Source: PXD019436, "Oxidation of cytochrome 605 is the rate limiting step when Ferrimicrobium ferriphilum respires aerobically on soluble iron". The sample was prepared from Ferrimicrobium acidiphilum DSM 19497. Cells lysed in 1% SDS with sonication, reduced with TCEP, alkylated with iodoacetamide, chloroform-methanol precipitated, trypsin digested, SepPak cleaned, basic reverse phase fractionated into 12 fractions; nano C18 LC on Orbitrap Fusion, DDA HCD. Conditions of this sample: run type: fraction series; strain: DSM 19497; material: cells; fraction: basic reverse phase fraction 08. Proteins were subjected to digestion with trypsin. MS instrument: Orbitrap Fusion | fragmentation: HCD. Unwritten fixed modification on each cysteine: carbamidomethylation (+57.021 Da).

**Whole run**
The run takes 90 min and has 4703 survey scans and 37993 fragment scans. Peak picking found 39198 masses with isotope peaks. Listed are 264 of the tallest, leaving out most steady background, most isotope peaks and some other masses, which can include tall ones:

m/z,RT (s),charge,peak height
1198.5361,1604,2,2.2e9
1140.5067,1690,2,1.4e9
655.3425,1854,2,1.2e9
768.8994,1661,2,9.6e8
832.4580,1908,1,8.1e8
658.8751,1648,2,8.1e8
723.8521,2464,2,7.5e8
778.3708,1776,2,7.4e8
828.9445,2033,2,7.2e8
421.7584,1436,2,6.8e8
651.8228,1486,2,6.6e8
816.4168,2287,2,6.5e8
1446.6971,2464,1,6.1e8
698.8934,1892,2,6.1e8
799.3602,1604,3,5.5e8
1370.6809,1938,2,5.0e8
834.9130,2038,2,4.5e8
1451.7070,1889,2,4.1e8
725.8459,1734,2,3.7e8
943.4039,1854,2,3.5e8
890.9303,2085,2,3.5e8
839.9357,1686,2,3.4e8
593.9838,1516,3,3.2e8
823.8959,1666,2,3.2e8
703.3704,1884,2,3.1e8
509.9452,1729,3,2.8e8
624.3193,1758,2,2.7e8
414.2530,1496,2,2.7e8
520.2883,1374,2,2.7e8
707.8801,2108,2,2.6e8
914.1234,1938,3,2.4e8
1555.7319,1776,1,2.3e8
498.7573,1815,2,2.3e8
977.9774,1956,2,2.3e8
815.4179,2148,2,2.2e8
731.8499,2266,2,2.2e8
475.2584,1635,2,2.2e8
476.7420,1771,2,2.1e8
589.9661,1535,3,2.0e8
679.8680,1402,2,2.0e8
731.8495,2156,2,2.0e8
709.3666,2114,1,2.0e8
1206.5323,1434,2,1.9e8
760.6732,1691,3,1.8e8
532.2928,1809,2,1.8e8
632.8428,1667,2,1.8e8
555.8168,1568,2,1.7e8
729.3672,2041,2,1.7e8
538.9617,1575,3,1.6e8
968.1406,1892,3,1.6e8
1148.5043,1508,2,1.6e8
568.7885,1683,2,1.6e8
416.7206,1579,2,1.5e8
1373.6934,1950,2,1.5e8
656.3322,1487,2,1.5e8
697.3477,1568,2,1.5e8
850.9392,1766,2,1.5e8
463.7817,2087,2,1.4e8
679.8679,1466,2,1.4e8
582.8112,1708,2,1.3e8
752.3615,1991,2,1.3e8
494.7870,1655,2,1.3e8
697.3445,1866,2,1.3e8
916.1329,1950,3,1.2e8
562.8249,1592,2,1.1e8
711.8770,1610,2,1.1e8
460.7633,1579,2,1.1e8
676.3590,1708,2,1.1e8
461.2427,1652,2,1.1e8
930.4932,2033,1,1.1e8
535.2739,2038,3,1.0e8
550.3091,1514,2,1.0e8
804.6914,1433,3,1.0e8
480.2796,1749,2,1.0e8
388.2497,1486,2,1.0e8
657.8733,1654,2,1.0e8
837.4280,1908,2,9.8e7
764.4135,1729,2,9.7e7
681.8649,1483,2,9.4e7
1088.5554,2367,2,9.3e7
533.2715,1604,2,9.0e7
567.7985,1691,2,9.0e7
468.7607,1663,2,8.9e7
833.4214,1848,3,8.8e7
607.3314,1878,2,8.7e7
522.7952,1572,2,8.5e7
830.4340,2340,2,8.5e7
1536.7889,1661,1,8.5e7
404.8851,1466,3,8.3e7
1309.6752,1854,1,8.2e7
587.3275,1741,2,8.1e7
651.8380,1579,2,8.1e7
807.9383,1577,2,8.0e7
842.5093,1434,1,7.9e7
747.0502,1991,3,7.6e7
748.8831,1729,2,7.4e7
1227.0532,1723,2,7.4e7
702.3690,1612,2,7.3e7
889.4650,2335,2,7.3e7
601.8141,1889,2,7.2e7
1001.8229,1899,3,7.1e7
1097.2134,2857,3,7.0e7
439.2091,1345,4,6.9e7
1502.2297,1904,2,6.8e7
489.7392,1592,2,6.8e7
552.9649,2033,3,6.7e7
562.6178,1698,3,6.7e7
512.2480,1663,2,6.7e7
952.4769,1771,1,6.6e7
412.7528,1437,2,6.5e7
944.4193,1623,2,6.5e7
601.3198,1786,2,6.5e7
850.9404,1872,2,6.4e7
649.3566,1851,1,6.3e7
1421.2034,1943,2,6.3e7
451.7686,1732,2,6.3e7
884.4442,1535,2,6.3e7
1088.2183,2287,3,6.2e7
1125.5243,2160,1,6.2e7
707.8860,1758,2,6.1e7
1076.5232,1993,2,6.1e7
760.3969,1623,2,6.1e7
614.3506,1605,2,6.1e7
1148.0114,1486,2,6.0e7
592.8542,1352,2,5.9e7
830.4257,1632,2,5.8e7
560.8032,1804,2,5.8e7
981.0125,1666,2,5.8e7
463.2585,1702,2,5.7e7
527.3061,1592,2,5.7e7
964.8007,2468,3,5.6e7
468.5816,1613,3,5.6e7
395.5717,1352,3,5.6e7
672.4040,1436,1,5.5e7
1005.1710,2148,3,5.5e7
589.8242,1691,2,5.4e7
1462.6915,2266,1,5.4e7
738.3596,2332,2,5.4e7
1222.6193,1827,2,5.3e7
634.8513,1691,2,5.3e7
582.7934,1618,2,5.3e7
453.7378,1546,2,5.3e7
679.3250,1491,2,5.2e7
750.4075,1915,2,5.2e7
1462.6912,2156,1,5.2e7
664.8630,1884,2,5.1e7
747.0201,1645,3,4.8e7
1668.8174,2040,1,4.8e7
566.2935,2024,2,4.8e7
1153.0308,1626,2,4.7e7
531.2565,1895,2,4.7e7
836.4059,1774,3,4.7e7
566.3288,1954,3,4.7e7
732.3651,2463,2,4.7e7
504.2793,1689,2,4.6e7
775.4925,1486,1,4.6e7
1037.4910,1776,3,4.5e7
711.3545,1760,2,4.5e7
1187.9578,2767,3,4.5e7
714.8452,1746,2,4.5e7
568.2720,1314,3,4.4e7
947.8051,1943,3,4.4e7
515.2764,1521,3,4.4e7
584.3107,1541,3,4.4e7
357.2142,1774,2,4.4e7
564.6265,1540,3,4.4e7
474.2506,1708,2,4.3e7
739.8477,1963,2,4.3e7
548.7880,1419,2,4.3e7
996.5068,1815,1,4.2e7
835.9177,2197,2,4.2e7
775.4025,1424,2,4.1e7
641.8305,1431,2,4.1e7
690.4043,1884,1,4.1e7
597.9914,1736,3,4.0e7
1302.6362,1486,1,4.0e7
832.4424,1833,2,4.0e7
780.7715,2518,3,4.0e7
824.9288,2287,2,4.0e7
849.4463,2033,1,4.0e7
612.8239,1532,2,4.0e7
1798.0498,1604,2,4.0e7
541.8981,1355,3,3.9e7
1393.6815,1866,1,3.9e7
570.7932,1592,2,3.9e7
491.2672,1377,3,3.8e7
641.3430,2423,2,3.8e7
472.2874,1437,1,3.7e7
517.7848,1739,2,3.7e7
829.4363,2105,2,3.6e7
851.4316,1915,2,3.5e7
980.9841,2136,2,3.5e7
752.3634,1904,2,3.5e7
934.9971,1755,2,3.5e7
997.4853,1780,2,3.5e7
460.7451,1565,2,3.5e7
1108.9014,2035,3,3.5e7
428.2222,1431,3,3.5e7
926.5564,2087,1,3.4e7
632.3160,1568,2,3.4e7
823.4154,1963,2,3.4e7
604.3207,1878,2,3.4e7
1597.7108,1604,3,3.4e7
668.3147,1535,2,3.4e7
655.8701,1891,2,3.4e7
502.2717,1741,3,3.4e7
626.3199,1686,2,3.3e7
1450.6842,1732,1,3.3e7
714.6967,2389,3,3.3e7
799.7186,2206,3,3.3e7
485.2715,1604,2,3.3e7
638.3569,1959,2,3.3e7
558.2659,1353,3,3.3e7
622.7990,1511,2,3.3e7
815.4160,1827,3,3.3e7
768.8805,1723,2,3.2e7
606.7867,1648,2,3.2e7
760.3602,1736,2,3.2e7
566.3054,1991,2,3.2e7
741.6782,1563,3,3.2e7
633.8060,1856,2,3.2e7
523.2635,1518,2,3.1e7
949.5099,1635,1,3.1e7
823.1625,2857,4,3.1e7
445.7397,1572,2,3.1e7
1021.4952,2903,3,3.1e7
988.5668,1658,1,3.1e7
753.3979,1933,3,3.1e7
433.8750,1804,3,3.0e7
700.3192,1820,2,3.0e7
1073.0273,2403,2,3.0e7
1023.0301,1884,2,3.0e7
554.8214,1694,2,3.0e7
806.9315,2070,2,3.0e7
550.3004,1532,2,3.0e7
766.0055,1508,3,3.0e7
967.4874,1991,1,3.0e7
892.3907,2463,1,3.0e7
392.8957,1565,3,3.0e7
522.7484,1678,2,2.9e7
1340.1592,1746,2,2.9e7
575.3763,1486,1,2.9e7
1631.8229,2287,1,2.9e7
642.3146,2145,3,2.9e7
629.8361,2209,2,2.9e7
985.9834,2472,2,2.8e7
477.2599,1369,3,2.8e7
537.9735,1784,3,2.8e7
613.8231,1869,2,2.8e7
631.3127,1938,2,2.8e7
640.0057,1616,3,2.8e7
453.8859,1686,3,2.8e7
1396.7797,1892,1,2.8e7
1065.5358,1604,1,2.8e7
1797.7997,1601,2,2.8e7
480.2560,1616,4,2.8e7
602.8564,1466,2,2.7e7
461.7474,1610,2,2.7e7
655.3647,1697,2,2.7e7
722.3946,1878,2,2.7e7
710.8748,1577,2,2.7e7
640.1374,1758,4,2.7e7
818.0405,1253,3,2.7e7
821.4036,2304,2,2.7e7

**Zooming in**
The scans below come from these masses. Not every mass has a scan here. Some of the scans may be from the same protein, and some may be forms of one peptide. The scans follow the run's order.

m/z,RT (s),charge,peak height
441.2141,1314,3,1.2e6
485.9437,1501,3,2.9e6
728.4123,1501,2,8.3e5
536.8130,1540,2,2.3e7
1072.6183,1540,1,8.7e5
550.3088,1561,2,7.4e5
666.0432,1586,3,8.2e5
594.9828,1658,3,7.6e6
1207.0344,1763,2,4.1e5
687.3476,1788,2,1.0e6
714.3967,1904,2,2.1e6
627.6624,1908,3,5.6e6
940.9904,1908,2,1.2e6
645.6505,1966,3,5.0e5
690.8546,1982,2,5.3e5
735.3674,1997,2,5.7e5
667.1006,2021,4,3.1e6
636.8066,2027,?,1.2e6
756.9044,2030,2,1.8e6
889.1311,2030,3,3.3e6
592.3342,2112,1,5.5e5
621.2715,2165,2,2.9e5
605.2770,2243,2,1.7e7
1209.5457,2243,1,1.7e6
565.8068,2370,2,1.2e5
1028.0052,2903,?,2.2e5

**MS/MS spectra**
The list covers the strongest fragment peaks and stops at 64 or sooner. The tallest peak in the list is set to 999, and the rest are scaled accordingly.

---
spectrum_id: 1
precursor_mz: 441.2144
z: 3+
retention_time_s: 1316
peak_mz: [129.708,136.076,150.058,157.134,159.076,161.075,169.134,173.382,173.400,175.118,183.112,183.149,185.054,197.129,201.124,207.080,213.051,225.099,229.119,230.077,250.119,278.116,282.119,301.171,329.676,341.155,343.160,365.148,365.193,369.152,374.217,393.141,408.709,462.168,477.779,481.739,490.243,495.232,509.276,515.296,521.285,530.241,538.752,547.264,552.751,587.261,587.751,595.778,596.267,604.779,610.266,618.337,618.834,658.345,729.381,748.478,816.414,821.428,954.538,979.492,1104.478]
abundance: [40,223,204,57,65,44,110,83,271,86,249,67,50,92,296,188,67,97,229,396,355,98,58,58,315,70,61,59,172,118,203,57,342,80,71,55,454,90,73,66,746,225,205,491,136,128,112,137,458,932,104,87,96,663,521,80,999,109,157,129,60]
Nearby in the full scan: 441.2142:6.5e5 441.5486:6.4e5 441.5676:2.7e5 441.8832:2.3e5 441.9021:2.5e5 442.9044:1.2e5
Call: LDNYSAHFQAR [0.99]
From: Major facilitator superfamily protein (FEAC_05620, A0A0D8FX21)
Marked peaks:
* 136.08 = imm. Y
* 159.08 = internal SA
* 175.12 = y1
* 201.12 = a2
* 229.12 = b2
* 230.08 = internal DN
* 250.12 = internal NY-CO
* 278.12 = internal NY
* 329.68 = y5²⁺
* 343.16 = b3
* 365.15 = internal NYS
* 365.19 = y6²⁺
* 374.22 = y3
* 393.14 = internal DNY
* 408.71 = y7²⁺
* 490.24 = y8²⁺
* 521.29 = y4
* 547.26 = y9²⁺
* 595.78 = y10-H2O²⁺
* 596.27 = y10-NH3²⁺
* 604.78 = y10²⁺
* 658.35 = y5
* 729.38 = y6
* 816.41 = y7

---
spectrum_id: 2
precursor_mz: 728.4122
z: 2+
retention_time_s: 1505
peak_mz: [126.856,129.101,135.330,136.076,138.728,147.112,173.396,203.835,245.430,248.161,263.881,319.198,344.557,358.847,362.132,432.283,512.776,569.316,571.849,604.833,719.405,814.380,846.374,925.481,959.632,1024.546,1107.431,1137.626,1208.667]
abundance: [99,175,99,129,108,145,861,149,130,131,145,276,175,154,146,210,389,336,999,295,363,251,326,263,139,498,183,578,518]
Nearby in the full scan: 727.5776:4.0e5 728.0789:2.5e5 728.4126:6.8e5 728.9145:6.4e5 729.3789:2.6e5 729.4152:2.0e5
Call: PTDIRDQVVIATK [0.99]
From: L-glyceraldehyde 3-phosphate reductase (gpr4, A0A0D8FRD9)
Marked peaks:
* 129.10 = y1-H2O
* 147.11 = y1
* 248.16 = y2
* 319.20 = y3
* 432.28 = y4
* 512.78 = b9²⁺
* 569.32 = b10²⁺
* 571.85 = y10²⁺
* 604.83 = b11²⁺
* 719.41 = precursor-H2O²⁺
* 925.48 = b8
* 1024.55 = b9
* 1137.63 = b10
* 1208.67 = b11

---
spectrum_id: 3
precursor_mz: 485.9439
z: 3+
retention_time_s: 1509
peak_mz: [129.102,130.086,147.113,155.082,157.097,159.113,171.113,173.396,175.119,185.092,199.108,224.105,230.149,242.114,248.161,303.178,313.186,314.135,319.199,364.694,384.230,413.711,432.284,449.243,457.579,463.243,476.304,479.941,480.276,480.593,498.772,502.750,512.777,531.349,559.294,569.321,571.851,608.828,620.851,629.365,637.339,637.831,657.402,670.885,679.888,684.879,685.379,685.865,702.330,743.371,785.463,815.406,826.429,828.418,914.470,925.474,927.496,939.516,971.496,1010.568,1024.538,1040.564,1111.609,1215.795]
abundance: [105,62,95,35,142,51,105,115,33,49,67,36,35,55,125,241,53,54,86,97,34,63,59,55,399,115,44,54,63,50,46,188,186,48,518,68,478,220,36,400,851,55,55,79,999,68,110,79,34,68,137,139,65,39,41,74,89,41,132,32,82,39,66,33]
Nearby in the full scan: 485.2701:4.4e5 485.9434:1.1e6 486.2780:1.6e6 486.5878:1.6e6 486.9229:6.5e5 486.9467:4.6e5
The same neutral mass as scan 2, in a different charge state and at about the same time. Shared peaks include scan 2's b9, b9²⁺, b10²⁺, y1, y2, y3, y4 and y10²⁺.
Call: PTDIRDQVVIATK [0.99]
From: L-glyceraldehyde 3-phosphate reductase (gpr4, A0A0D8FRD9)
Marked peaks:
* 129.10 = y1-H2O
* 130.09 = y1-NH3
* 147.11 = y1
* 171.11 = a2
* 199.11 = b2
* 230.15 = y2-H2O
* 248.16 = y2
* 314.14 = b3
* 319.20 = y3
* 413.71 = b7²⁺
* 432.28 = y4
* 463.24 = b8²⁺
* 479.94 = precursor-H2O³⁺
* 480.28 = precursor-NH3³⁺
* 512.78 = b9²⁺
* 531.35 = y5
* 569.32 = b10²⁺
* 571.85 = y10²⁺
* 620.85 = y11-NH3²⁺
* 629.37 = y11²⁺
* 670.89 = y12-H2O²⁺
* 679.89 = y12²⁺
* 925.47 = b8
* 1024.54 = b9

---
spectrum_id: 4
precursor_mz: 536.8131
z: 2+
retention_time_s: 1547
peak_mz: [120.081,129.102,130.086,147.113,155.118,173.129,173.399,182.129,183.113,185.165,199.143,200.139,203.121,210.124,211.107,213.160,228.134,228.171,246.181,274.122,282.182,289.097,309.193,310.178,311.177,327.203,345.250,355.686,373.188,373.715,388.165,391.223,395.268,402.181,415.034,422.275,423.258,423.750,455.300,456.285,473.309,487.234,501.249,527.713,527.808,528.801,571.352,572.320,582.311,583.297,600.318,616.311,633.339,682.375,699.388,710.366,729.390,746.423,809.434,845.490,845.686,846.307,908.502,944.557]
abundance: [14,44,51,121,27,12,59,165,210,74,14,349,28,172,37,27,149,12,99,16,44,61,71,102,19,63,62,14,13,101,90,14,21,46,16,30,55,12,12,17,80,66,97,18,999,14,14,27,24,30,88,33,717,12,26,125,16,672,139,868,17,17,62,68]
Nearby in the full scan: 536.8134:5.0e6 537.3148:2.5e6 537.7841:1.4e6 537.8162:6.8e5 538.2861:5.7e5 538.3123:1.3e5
Call: QVVICQVVK [0.99]
From: Ribonuclease G (rng, A0A0D8FY37)
Marked peaks:
* 129.10 = y1-H2O
* 130.09 = y1-NH3
* 147.11 = y1
* 185.17 = internal VI-CO
* 199.14 = internal VV
* 200.14 = a2
* 210.12 = b2-H2O
* 211.11 = b2-NH3
* 213.16 = internal VI
* 228.13 = b2
* 228.17 = y2-H2O
* 246.18 = y2
* 274.12 = internal IC
* 289.10 = internal CQ
* 309.19 = b3-H2O
* 310.18 = b3-NH3
* 327.20 = b3
* 345.25 = y3
* 373.19 = internal VIC
* 373.72 = y6²⁺
* 388.17 = internal CQV
* 402.18 = internal ICQ
* 422.28 = b4-H2O
* 423.26 = b4-NH3
* 455.30 = y4-H2O
* 456.29 = y4-NH3
* 473.31 = y4
* 487.23 = internal CQVV
* 501.25 = internal VICQ
* 527.81 = precursor-H2O²⁺
* 572.32 = a5
* 582.31 = b5-H2O
* 583.30 = b5-NH3
* 600.32 = b5
* 616.31 = y5-NH3
* 633.34 = y5
* 710.37 = b6-H2O
* 729.39 = y6-NH3
* 746.42 = y6
* 809.43 = b7-H2O
* 845.49 = y7
* 908.50 = b8-H2O
* 944.56 = y8

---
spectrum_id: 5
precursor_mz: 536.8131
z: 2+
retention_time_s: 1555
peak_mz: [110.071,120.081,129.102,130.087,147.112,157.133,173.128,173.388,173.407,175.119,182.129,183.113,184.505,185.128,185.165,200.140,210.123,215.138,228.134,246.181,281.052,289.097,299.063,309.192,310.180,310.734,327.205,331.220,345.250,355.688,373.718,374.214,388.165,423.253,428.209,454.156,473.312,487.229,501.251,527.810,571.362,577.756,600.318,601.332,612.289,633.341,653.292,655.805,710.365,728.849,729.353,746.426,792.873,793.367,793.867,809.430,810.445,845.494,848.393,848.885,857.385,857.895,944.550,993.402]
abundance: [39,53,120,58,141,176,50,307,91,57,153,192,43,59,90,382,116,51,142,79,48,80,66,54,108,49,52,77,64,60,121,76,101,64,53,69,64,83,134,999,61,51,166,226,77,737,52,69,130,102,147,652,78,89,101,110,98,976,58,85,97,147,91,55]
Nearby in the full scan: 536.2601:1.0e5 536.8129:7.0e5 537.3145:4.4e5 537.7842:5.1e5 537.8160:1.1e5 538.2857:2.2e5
Same precursor as scan 4 and at about the same time. The peaks in common include scan 4's y2, y3, y4, y5, y6, y6²⁺, y7 and y8.
Call: QVVICQVVK [0.99]
From: Ribonuclease G (rng, A0A0D8FY37)
Marked peaks:
* 129.10 = y1-H2O
* 130.09 = y1-NH3
* 147.11 = y1
* 200.14 = a2
* 210.12 = b2-H2O
* 228.13 = b2
* 246.18 = y2
* 289.10 = internal CQ
* 309.19 = b3-H2O
* 310.18 = b3-NH3
* 327.21 = b3
* 345.25 = y3
* 373.72 = y6²⁺
* 388.17 = internal CQV
* 423.25 = y7²⁺
* 473.31 = y4
* 501.25 = internal VICQ
* 527.81 = precursor-H2O²⁺
* 600.32 = b5
* 633.34 = y5
* 710.37 = b6-H2O
* 746.43 = y6
* 809.43 = b7-H2O
* 845.49 = y7
* 944.55 = y8

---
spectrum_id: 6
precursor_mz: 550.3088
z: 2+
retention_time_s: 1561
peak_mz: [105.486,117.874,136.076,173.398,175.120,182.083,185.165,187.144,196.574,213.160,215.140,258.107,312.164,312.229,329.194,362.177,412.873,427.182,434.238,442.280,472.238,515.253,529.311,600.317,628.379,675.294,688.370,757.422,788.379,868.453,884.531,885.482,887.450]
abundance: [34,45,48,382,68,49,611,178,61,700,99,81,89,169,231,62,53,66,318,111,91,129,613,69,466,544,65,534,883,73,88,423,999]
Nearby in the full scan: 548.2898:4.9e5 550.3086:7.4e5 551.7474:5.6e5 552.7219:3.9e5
Call: LTQEVSLPGR [0.99]
From: Ribonuclease G (rng, A0A0D8FY37)
Marked peaks:
* 175.12 = y1
* 187.14 = a2
* 215.14 = b2
* 312.16 = y3-NH3
* 329.19 = y3
* 434.24 = y8-H2O²⁺
* 442.28 = y4
* 472.24 = b4
* 529.31 = y5
* 628.38 = y6
* 757.42 = y7
* 868.45 = y8-NH3
* 885.48 = y8

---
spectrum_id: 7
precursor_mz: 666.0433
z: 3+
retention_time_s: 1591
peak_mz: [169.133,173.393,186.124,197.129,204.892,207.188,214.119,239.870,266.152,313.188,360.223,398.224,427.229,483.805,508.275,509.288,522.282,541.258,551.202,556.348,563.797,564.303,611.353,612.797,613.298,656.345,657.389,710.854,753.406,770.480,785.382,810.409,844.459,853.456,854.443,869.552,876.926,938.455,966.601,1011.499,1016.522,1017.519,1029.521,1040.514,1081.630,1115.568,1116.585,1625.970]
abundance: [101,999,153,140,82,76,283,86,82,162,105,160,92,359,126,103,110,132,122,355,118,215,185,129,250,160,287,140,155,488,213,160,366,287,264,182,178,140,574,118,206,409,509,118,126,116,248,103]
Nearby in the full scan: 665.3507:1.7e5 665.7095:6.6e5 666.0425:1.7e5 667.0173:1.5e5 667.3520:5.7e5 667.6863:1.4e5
Call: SAGKPAVTTTDPVLTPVVNK isolated at M+1 [0.90]
From: Ferritin-like domain protein (FEAC_11960, A0A0D8FUW5)
Marked peaks:
* 313.19 = internal VVN
* 360.22 = y3
* 398.22 = b9-H2O²⁺
* 483.81 = y9²⁺
* 556.35 = y5
* 563.80 = b12²⁺
* 564.30 = b12²⁺ isotope
* 611.35 = b7
* 657.39 = y6
* 770.48 = y7
* 869.55 = y8
* 966.60 = y9
* 1029.52 = b11
* 1081.63 = y10

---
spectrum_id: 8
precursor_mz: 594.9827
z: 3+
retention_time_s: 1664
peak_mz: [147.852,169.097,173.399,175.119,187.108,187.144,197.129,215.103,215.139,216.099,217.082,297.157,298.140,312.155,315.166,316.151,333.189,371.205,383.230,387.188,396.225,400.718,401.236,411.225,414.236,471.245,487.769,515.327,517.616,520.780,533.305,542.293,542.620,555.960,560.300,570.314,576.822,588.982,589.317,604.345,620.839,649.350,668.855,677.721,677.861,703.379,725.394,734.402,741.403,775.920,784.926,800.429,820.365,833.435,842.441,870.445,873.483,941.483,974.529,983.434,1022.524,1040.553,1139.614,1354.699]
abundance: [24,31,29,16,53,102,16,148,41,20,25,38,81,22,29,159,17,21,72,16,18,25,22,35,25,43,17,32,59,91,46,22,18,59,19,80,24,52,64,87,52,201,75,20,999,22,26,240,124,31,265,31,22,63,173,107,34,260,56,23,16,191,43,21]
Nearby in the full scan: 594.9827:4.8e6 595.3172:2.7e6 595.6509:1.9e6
Call: VDTLGGTVVAEHASLASR [0.99]
From: Baseplate J-like protein (FEAC_09190, A0A0D8FY67)
Marked peaks:
* 175.12 = y1
* 187.11 = a2
* 187.14 = internal TL-CO
* 197.13 = internal TL-H2O
* 215.10 = b2
* 215.14 = internal TL
* 216.10 = internal GGT
* 217.08 = internal DT
* 298.14 = b3-H2O
* 315.17 = internal GGTV
* 316.15 = b3
* 333.19 = y3
* 371.21 = y7²⁺
* 387.19 = internal DTLG
* 411.23 = b4-H2O
* 471.25 = y9²⁺
* 520.78 = y10²⁺
* 533.31 = y5
* 570.31 = y11²⁺
* 588.98 = precursor-H2O³⁺
* 589.32 = precursor-H2O³⁺ isotope
* 604.35 = y6
* 620.84 = y12²⁺
* 649.35 = y13²⁺
* 668.86 = y14-H2O²⁺
* 677.86 = y14²⁺
* 734.40 = y15²⁺
* 741.40 = y7
* 775.92 = y16-H2O²⁺
* 784.93 = y16²⁺
* 833.44 = y17-H2O²⁺
* 842.44 = y17²⁺
* 870.45 = y8
* 941.48 = y9
* 1040.55 = y10
* 1139.61 = y11

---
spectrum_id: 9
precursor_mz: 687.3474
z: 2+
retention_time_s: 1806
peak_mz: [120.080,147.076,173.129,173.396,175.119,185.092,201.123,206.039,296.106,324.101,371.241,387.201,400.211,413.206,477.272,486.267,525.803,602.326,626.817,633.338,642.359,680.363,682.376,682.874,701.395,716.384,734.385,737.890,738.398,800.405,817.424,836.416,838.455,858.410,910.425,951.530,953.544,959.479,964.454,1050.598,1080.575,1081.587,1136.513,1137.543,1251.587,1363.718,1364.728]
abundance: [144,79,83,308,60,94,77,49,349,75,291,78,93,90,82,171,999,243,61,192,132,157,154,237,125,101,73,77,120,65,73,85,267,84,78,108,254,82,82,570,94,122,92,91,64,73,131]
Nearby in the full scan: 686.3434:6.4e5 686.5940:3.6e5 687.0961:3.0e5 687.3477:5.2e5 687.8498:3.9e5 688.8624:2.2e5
Call: CYPPTLVGDPVR [0.99]
From: Baseplate J-like protein (FEAC_09190, A0A0D8FY67)
Marked peaks:
* 175.12 = y1
* 296.11 = a2
* 324.10 = b2
* 371.24 = y3
* 477.27 = y9²⁺
* 486.27 = y4
* 525.80 = y10²⁺
* 642.36 = y6
* 953.54 = y9
* 1050.60 = y10
Looks chimeric with: RTEVFTTADDNQPSVEIHVLQGER, 4+, precursor 686.09. Ions: b3 387.20, y5 602.33, b5 633.34, y6 701.40, b6 734.39, y7 838.46, y9 1080.58

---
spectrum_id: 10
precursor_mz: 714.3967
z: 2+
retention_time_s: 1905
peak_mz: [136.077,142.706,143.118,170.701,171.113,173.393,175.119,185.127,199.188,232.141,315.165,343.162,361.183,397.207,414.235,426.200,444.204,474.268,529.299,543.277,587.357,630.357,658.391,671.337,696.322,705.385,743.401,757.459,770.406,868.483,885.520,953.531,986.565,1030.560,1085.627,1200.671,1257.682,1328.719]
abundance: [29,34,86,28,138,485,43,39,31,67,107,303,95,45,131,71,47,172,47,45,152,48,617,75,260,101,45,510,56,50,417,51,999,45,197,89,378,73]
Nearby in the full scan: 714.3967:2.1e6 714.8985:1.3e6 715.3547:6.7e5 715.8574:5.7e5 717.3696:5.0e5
Call: VAGDVTQVAILEGR [0.99]
From: Ribonuclease G (rng, A0A0D8FY37)
Marked peaks:
* 143.12 = a2
* 171.11 = b2
* 175.12 = y1
* 185.13 = internal AI
* 232.14 = y2
* 315.17 = a4
* 343.16 = b4
* 361.18 = y3
* 474.27 = y4
* 543.28 = b6
* 587.36 = y5
* 658.39 = y6
* 671.34 = b7
* 705.39 = precursor-H2O²⁺
* 757.46 = y7
* 770.41 = b8
* 868.48 = y8-NH3
* 885.52 = y8
* 986.57 = y9
* 1085.63 = y10
* 1200.67 = y11
* 1257.68 = y12
* 1328.72 = y13

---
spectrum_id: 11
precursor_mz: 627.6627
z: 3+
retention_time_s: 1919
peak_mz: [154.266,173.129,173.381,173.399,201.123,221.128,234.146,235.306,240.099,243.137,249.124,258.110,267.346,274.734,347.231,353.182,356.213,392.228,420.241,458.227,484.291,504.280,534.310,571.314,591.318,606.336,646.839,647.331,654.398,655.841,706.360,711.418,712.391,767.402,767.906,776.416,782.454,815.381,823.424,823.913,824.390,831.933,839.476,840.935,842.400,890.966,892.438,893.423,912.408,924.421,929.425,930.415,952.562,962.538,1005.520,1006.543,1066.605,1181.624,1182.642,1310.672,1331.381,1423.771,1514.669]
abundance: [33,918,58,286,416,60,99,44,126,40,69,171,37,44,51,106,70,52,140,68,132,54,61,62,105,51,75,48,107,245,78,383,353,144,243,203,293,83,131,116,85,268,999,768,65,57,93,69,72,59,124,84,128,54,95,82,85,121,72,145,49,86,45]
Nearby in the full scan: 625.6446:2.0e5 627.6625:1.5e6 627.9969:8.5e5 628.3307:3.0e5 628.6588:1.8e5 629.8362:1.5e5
Call: TVEQLEDNLGAGGLHLSK [0.99]
From: L-glyceraldehyde 3-phosphate reductase (gpr4, A0A0D8FRD9)
Marked peaks:
* 173.13 = a2
* 201.12 = b2
* 234.15 = y2
* 240.10 = internal EQ-H2O
* 243.14 = internal LE
* 258.11 = internal EQ
* 347.23 = y3
* 356.21 = y7²⁺
* 420.24 = y9²⁺
* 458.23 = b4
* 484.29 = y4
* 571.31 = b5
* 591.32 = y12²⁺
* 646.84 = y13-H2O²⁺
* 647.33 = y13-NH3²⁺
* 654.40 = y6
* 655.84 = y13²⁺
* 711.42 = y7
* 712.39 = y14²⁺
* 767.40 = y15-H2O²⁺
* 767.91 = y15-NH3²⁺
* 776.42 = y15²⁺
* 782.45 = y8
* 815.38 = b7
* 831.93 = y16-H2O²⁺
* 839.48 = y9
* 840.94 = y16²⁺
* 912.41 = b8-NH3
* 929.43 = b8
* 952.56 = y10
* 1066.61 = y11
* 1181.62 = y12
* 1310.67 = y13
* 1423.77 = y14

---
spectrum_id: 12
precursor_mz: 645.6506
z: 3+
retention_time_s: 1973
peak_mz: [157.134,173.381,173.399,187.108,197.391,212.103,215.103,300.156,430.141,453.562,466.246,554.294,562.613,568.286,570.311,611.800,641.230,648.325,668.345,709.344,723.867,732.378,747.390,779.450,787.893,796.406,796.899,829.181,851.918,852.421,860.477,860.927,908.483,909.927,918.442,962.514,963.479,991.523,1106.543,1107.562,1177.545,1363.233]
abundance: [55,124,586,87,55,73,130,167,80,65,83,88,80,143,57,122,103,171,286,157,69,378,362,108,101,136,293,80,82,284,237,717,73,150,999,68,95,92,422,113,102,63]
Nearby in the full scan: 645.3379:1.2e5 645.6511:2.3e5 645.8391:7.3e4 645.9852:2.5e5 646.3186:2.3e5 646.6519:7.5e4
Call: VDQQ(deam)QLDRLEGWYQR [0.55]; else VDQ(deam)QQLDRLEGWYQR [0.40]
The doubt is over which residue is modified.
From: Inner membrane protein YohD (yohD, A0A0D8FR56)
Marked peaks under the best match:
* 187.11 = a2
* 215.10 = b2
* 300.16 = internal LEG
* 466.25 = y3
* 554.29 = y8²⁺
* 611.80 = y9²⁺
* 668.35 = y10²⁺
* 709.34 = y5
* 723.87 = y11-NH3²⁺
* 732.38 = y11²⁺
* 787.89 = y12-H2O²⁺
* 796.90 = y12²⁺
* 851.92 = y13-H2O²⁺
* 852.42 = y13-NH3²⁺
* 860.93 = y13²⁺
* 909.93 = y14-NH3²⁺
* 918.44 = y14²⁺
* 1107.56 = y8

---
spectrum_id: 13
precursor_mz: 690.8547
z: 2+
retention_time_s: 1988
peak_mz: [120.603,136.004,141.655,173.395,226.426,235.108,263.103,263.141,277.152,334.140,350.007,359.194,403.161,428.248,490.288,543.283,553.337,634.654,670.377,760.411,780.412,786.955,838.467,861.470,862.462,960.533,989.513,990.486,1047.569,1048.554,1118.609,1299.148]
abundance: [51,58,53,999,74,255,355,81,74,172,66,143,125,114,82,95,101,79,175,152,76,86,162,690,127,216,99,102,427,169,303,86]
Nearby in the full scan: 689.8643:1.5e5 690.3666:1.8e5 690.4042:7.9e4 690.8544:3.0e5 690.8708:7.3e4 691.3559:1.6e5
Call: DFASVTNTVDLAK [0.90]
From: Ferritin-like domain protein (FEAC_11960, A0A0D8FUW5)
Marked peaks:
* 235.11 = a2
* 263.10 = b2
* 334.14 = b3
* 359.19 = internal ASVT
* 403.16 = b4-H2O
* 428.25 = y4-H2O
* 861.47 = y8
* 960.53 = y9
* 1047.57 = y10
* 1118.61 = y11

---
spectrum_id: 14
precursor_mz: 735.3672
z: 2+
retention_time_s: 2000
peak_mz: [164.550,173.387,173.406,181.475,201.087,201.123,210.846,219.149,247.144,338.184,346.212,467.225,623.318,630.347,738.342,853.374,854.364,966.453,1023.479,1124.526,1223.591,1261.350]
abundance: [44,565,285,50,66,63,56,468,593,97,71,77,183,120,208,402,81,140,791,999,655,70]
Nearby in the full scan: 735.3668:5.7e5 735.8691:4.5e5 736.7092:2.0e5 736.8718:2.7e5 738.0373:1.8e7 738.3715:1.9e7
Call: FVVTGLDDGVEYR [0.99]
From: Beta-xylosidase (xynB, A0A0D8FQZ2)
Marked peaks:
* 201.12 = internal VT
* 219.15 = a2
* 247.14 = b2
* 338.18 = y2
* 346.21 = b3
* 467.23 = y3
* 623.32 = y5
* 738.34 = y6
* 853.37 = y7
* 966.45 = y8
* 1023.48 = y9
* 1124.53 = y10
* 1223.59 = y11

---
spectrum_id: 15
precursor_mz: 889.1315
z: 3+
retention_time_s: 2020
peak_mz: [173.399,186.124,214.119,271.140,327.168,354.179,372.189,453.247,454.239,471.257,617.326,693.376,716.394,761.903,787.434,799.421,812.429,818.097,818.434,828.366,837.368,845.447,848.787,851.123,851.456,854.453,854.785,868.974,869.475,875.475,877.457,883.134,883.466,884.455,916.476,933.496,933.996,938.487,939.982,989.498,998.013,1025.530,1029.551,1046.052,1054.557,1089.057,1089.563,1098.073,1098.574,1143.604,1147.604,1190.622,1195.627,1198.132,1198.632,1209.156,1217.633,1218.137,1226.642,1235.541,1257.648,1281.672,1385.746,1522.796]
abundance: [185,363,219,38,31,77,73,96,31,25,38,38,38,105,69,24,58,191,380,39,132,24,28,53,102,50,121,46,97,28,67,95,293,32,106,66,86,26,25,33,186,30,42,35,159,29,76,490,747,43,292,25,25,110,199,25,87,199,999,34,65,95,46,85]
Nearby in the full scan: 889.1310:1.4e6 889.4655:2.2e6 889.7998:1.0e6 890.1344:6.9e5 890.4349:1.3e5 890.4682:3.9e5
Call: NVGTVSLEETIHKNNLEAVEEIAR [0.99]
From: Ribonuclease G (rng, A0A0D8FY37)
Marked peaks:
* 186.12 = a2
* 214.12 = b2
* 271.14 = b3
* 354.18 = b4-H2O
* 372.19 = b4
* 453.25 = b5-H2O
* 471.26 = b5
* 617.33 = y5
* 693.38 = y12²⁺
* 716.39 = y6
* 761.90 = b14²⁺
* 787.43 = y7
* 818.10 = y22³⁺
* 818.43 = y22³⁺ isotope
* 851.12 = y23³⁺
* 851.46 = y23³⁺ isotope
* 868.97 = y15²⁺
* 875.48 = b16²⁺
* 883.13 = precursor-H2O³⁺
* 883.47 = precursor-NH3³⁺
* 916.48 = y8
* 933.50 = y16²⁺
* 934.00 = y16²⁺ isotope
* 939.98 = b17²⁺
* 989.50 = y17-NH3²⁺
* 998.01 = y17²⁺
* 1029.55 = y9
* 1046.05 = y18-NH3²⁺
* 1054.56 = y18²⁺
* 1089.06 = y19-H2O²⁺
* 1089.56 = b20²⁺
* 1098.07 = y19²⁺
* 1098.57 = y19²⁺ isotope
* 1143.60 = b11
* 1147.60 = y20²⁺
* 1198.13 = y21²⁺
* 1198.63 = y21²⁺ isotope
* 1217.63 = y22-H2O²⁺
* 1218.14 = y22-NH3²⁺
* 1226.64 = y22²⁺
* 1257.65 = y11
* 1385.75 = y12
* 1522.80 = b14

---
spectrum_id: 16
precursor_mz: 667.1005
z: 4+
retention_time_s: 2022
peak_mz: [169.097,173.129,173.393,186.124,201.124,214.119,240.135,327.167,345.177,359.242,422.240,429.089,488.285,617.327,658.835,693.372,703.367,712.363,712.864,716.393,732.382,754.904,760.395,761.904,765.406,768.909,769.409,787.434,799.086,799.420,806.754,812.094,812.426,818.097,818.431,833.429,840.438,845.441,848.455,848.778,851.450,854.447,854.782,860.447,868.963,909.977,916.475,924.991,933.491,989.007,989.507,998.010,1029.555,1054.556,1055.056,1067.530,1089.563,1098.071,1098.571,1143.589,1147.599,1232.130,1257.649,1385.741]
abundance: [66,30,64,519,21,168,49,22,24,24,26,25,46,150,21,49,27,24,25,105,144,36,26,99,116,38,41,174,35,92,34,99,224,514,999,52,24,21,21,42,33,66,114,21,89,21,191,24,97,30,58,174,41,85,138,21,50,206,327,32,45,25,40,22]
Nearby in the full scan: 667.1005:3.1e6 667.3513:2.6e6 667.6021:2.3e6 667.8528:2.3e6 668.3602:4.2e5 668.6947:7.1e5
The same neutral mass as scan 15, in a different charge state and at about the same time. Recurring here: that scan's y12²⁺, y15²⁺, y16²⁺, y17²⁺, y18²⁺, y19²⁺, y20²⁺ and y22³⁺.
Call: NVGTVSLEETIHKNNLEAVEEIAR [0.99]
From: Ribonuclease G (rng, A0A0D8FY37)
Marked peaks:
* 173.13 = internal TV-CO
* 186.12 = a2
* 201.12 = internal TV
* 214.12 = b2
* 345.18 = internal GTVS
* 359.24 = y3
* 488.29 = y4
* 617.33 = y5
* 693.37 = y12²⁺
* 703.37 = y18³⁺
* 716.39 = y6
* 732.38 = y19³⁺
* 761.90 = b14²⁺
* 765.41 = y20³⁺
* 787.43 = y7
* 799.09 = y21³⁺
* 799.42 = y21³⁺ isotope
* 818.10 = y22³⁺
* 818.43 = y22³⁺ isotope
* 860.45 = y15-NH3²⁺
* 868.96 = y15²⁺
* 916.48 = y8
* 933.49 = y16²⁺
* 989.01 = y17-H2O²⁺
* 989.51 = y17-NH3²⁺
* 998.01 = y17²⁺
* 1029.56 = y9
* 1054.56 = y18²⁺
* 1055.06 = y18²⁺ isotope
* 1089.56 = b20²⁺
* 1098.07 = y19²⁺
* 1098.57 = y19²⁺ isotope
* 1143.59 = b11
* 1147.60 = y20²⁺
* 1257.65 = y11
* 1385.74 = y12

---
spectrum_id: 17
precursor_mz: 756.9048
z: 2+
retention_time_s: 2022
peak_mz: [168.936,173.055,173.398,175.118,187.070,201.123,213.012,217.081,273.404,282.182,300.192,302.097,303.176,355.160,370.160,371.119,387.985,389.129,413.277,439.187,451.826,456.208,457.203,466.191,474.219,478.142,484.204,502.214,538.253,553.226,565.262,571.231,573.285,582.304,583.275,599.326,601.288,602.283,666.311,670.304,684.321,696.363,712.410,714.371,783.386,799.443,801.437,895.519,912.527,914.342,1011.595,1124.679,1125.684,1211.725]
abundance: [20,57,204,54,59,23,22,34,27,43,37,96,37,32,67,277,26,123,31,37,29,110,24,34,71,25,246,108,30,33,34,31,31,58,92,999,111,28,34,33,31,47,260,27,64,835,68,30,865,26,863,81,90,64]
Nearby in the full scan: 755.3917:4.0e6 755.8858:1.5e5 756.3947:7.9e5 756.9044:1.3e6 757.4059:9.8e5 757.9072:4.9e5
Call: DGESIVLSLPAQQR [0.99]
From: DUF2017 domain-containing protein (FEAC_26390, A0A0D8FR40)
Marked peaks:
* 173.06 = b2
* 175.12 = y1
* 187.07 = internal GE
* 201.12 = internal SI
* 217.08 = internal ES
* 282.18 = internal LPA
* 300.19 = internal SIV
* 302.10 = b3
* 303.18 = y2
* 371.12 = b4-H2O
* 389.13 = b4
* 413.28 = internal SIVL
* 474.22 = a5
* 484.20 = b5-H2O
* 502.21 = b5
* 573.29 = a6
* 582.30 = y5-NH3
* 583.28 = b6-H2O
* 599.33 = y5
* 601.29 = b6
* 696.36 = b7-H2O
* 712.41 = y6
* 714.37 = b7
* 783.39 = b8-H2O
* 799.44 = y7
* 912.53 = y8
* 1011.60 = y9
* 1124.68 = y10
* 1125.68 = y10 isotope
* 1211.73 = y11

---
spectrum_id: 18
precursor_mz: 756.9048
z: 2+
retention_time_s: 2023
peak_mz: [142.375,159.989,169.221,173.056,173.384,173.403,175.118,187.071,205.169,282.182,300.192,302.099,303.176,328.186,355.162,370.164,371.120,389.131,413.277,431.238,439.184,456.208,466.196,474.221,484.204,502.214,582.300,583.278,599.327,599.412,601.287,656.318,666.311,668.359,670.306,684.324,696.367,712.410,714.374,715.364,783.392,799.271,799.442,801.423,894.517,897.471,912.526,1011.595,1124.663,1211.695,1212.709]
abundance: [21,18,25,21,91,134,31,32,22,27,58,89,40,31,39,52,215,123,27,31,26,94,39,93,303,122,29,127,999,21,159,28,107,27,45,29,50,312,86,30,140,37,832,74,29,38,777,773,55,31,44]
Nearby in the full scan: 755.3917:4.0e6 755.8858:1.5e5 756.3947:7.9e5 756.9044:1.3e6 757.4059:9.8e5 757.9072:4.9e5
The same precursor as scan 17 and at about the same time. Shared peaks include that scan's b7, y1, y2, y5, y6, y7, y8 and y9.
Call: DGESIVLSLPAQQR [0.99]
From: DUF2017 domain-containing protein (FEAC_26390, A0A0D8FR40)
Marked peaks:
* 173.06 = b2
* 175.12 = y1
* 187.07 = internal GE
* 282.18 = internal LPA
* 300.19 = internal SIV
* 302.10 = b3
* 303.18 = y2
* 371.12 = b4-H2O
* 389.13 = b4
* 413.28 = internal SIVL
* 431.24 = y3
* 474.22 = a5
* 484.20 = b5-H2O
* 502.21 = b5
* 582.30 = y5-NH3
* 583.28 = b6-H2O
* 599.33 = y5
* 601.29 = b6
* 696.37 = b7-H2O
* 712.41 = y6
* 714.37 = b7
* 783.39 = b8-H2O
* 799.44 = y7
* 894.52 = y8-H2O
* 912.53 = y8
* 1011.60 = y9
* 1211.70 = y11
* 1212.71 = y11 isotope

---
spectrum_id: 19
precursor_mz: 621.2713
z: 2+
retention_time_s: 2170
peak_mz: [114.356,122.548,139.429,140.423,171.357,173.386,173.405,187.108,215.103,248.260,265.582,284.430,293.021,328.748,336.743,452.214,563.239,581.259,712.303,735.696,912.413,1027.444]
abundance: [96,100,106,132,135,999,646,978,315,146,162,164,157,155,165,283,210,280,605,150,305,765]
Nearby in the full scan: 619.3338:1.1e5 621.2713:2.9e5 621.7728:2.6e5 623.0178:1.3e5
Call: DVDSLMESW(diox)K [0.90]
From: Ribonuclease G (rng, A0A0D8FY37)
Marked peaks:
* 187.11 = a2
* 215.10 = b2
* 452.21 = y3
* 563.24 = y4-H2O
* 581.26 = y4
* 712.30 = y5
* 912.41 = y7
* 1027.44 = y8

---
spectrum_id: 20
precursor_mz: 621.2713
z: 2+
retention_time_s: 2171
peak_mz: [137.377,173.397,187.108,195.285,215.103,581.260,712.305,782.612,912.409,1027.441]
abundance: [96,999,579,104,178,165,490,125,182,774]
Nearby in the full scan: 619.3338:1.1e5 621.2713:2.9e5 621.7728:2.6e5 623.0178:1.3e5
Call: DVDSLMESW(diox)K [0.40]
From: Ribonuclease G (rng, A0A0D8FY37), if the peptide is right
Marked peaks:
* 187.11 = a2
* 215.10 = b2
* 581.26 = y4
* 712.31 = y5
* 912.41 = y7
* 1027.44 = y8

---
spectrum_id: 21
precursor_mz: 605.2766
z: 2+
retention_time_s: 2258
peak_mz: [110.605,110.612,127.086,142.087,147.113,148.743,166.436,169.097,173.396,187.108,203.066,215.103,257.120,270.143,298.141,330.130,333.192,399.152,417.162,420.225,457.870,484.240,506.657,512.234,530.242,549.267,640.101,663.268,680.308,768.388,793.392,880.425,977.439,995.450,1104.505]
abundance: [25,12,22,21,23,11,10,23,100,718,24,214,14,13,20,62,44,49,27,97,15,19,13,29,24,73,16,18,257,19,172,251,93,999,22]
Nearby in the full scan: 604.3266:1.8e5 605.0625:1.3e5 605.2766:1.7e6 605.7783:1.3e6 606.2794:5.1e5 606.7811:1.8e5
Against scan 19, this peptide measures about 31.99 Da lighter. Shared peaks include that scan's b2. Shifted by that mass: that scan's y3 to 420.23, y4 to 549.27, y5 to 680.31, y7 to 880.43, y8 to 995.45.
Call: DVDSLMESWK [0.99]
From: Ribonuclease G (rng, A0A0D8FY37)
Marked peaks:
* 147.11 = y1
* 187.11 = a2
* 203.07 = internal DS
* 215.10 = b2
* 330.13 = b3
* 333.19 = y2
* 399.15 = b4-H2O
* 417.16 = b4
* 420.23 = y3
* 512.23 = b5-H2O
* 530.24 = b5
* 549.27 = y4
* 680.31 = y5
* 793.39 = y6
* 880.43 = y7
* 977.44 = y8-H2O
* 995.45 = y8

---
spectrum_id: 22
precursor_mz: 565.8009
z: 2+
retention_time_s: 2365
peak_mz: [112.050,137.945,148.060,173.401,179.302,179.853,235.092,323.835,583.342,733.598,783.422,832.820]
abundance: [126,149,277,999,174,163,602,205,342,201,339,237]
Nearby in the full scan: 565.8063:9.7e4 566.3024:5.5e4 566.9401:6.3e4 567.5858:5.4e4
Call: IAEGLVEALSE [0.90]
From: Ribonuclease G (rng, A0A0D8FY37)
Marked peaks:
* 148.06 = y1
* 235.09 = y2
* 583.34 = b6
* 783.42 = b8

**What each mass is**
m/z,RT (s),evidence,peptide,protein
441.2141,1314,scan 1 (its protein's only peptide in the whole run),LDNYSAHFQAR,Major facilitator superfamily protein (A0A0D8FX21) (rests on one peptide)
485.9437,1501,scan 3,PTDIRDQVVIATK,gpr4
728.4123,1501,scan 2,PTDIRDQVVIATK,gpr4
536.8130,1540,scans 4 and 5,QVVICQVVK,rng
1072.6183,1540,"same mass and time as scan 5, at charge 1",QVVICQVVK,rng
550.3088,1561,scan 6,LTQEVSLPGR,rng
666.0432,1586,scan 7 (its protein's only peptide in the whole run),SAGKPAVTTTDPVLTPVVNK isolated at M+1,Ferritin-like domain protein (A0A0D8FUW5) (rests on one peptide)
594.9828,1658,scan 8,VDTLGGTVVAEHASLASR,Baseplate J-like protein (A0A0D8FY67)
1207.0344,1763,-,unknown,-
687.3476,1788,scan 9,CYPPTLVGDPVR,Baseplate J-like protein (A0A0D8FY67)
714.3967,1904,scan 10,VAGDVTQVAILEGR,rng
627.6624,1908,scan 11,TVEQLEDNLGAGGLHLSK,gpr4
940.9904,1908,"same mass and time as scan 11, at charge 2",TVEQLEDNLGAGGLHLSK,gpr4
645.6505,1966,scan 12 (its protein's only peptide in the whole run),VDQQ(deam)QLDRLEGWYQR (site uncertain),yohD (rests on one peptide)
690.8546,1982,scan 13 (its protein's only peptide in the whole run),DFASVTNTVDLAK,Ferritin-like domain protein (A0A0D8FUW5) (rests on one peptide)
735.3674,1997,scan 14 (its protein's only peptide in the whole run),FVVTGLDDGVEYR,xynB (rests on one peptide)
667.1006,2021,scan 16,NVGTVSLEETIHKNNLEAVEEIAR,rng
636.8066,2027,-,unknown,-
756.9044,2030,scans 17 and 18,DGESIVLSLPAQQR,DUF2017 domain-containing protein (A0A0D8FR40)
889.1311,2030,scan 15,NVGTVSLEETIHKNNLEAVEEIAR,rng
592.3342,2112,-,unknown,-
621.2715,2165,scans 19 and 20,DVDSLMESW(diox)K,rng
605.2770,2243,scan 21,DVDSLMESWK,rng
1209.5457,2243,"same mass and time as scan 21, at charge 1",DVDSLMESWK,rng
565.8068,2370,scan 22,IAEGLVEALSE,rng
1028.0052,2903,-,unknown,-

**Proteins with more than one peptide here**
- Scans 2, 3 and 11: 2 peptides of L-glyceraldehyde 3-phosphate reductase (gpr4, A0A0D8FRD9). These scans cover residues 71-83 and 293-310 of its 345 residues.
- Scans 4, 5, 6, 10, 15, 16, 19, 21 and 22: 6 peptides of Ribonuclease G (rng, A0A0D8FY37). These scans cover residues 109-122, 199-207, 217-226, 282-291, 410-433 and 493-503 of its 521 residues. Scan 20 may belong here too.
- Scans 7 and 13: 2 peptides of Ferritin-like domain protein (FEAC_11960, A0A0D8FUW5). These scans cover residues 159-191 of its 262 residues.
- Scans 8 and 9: 2 peptides of Baseplate J-like protein (FEAC_09190, A0A0D8FY67). These scans cover residues 283-300 and 479-490 of its 649 residues.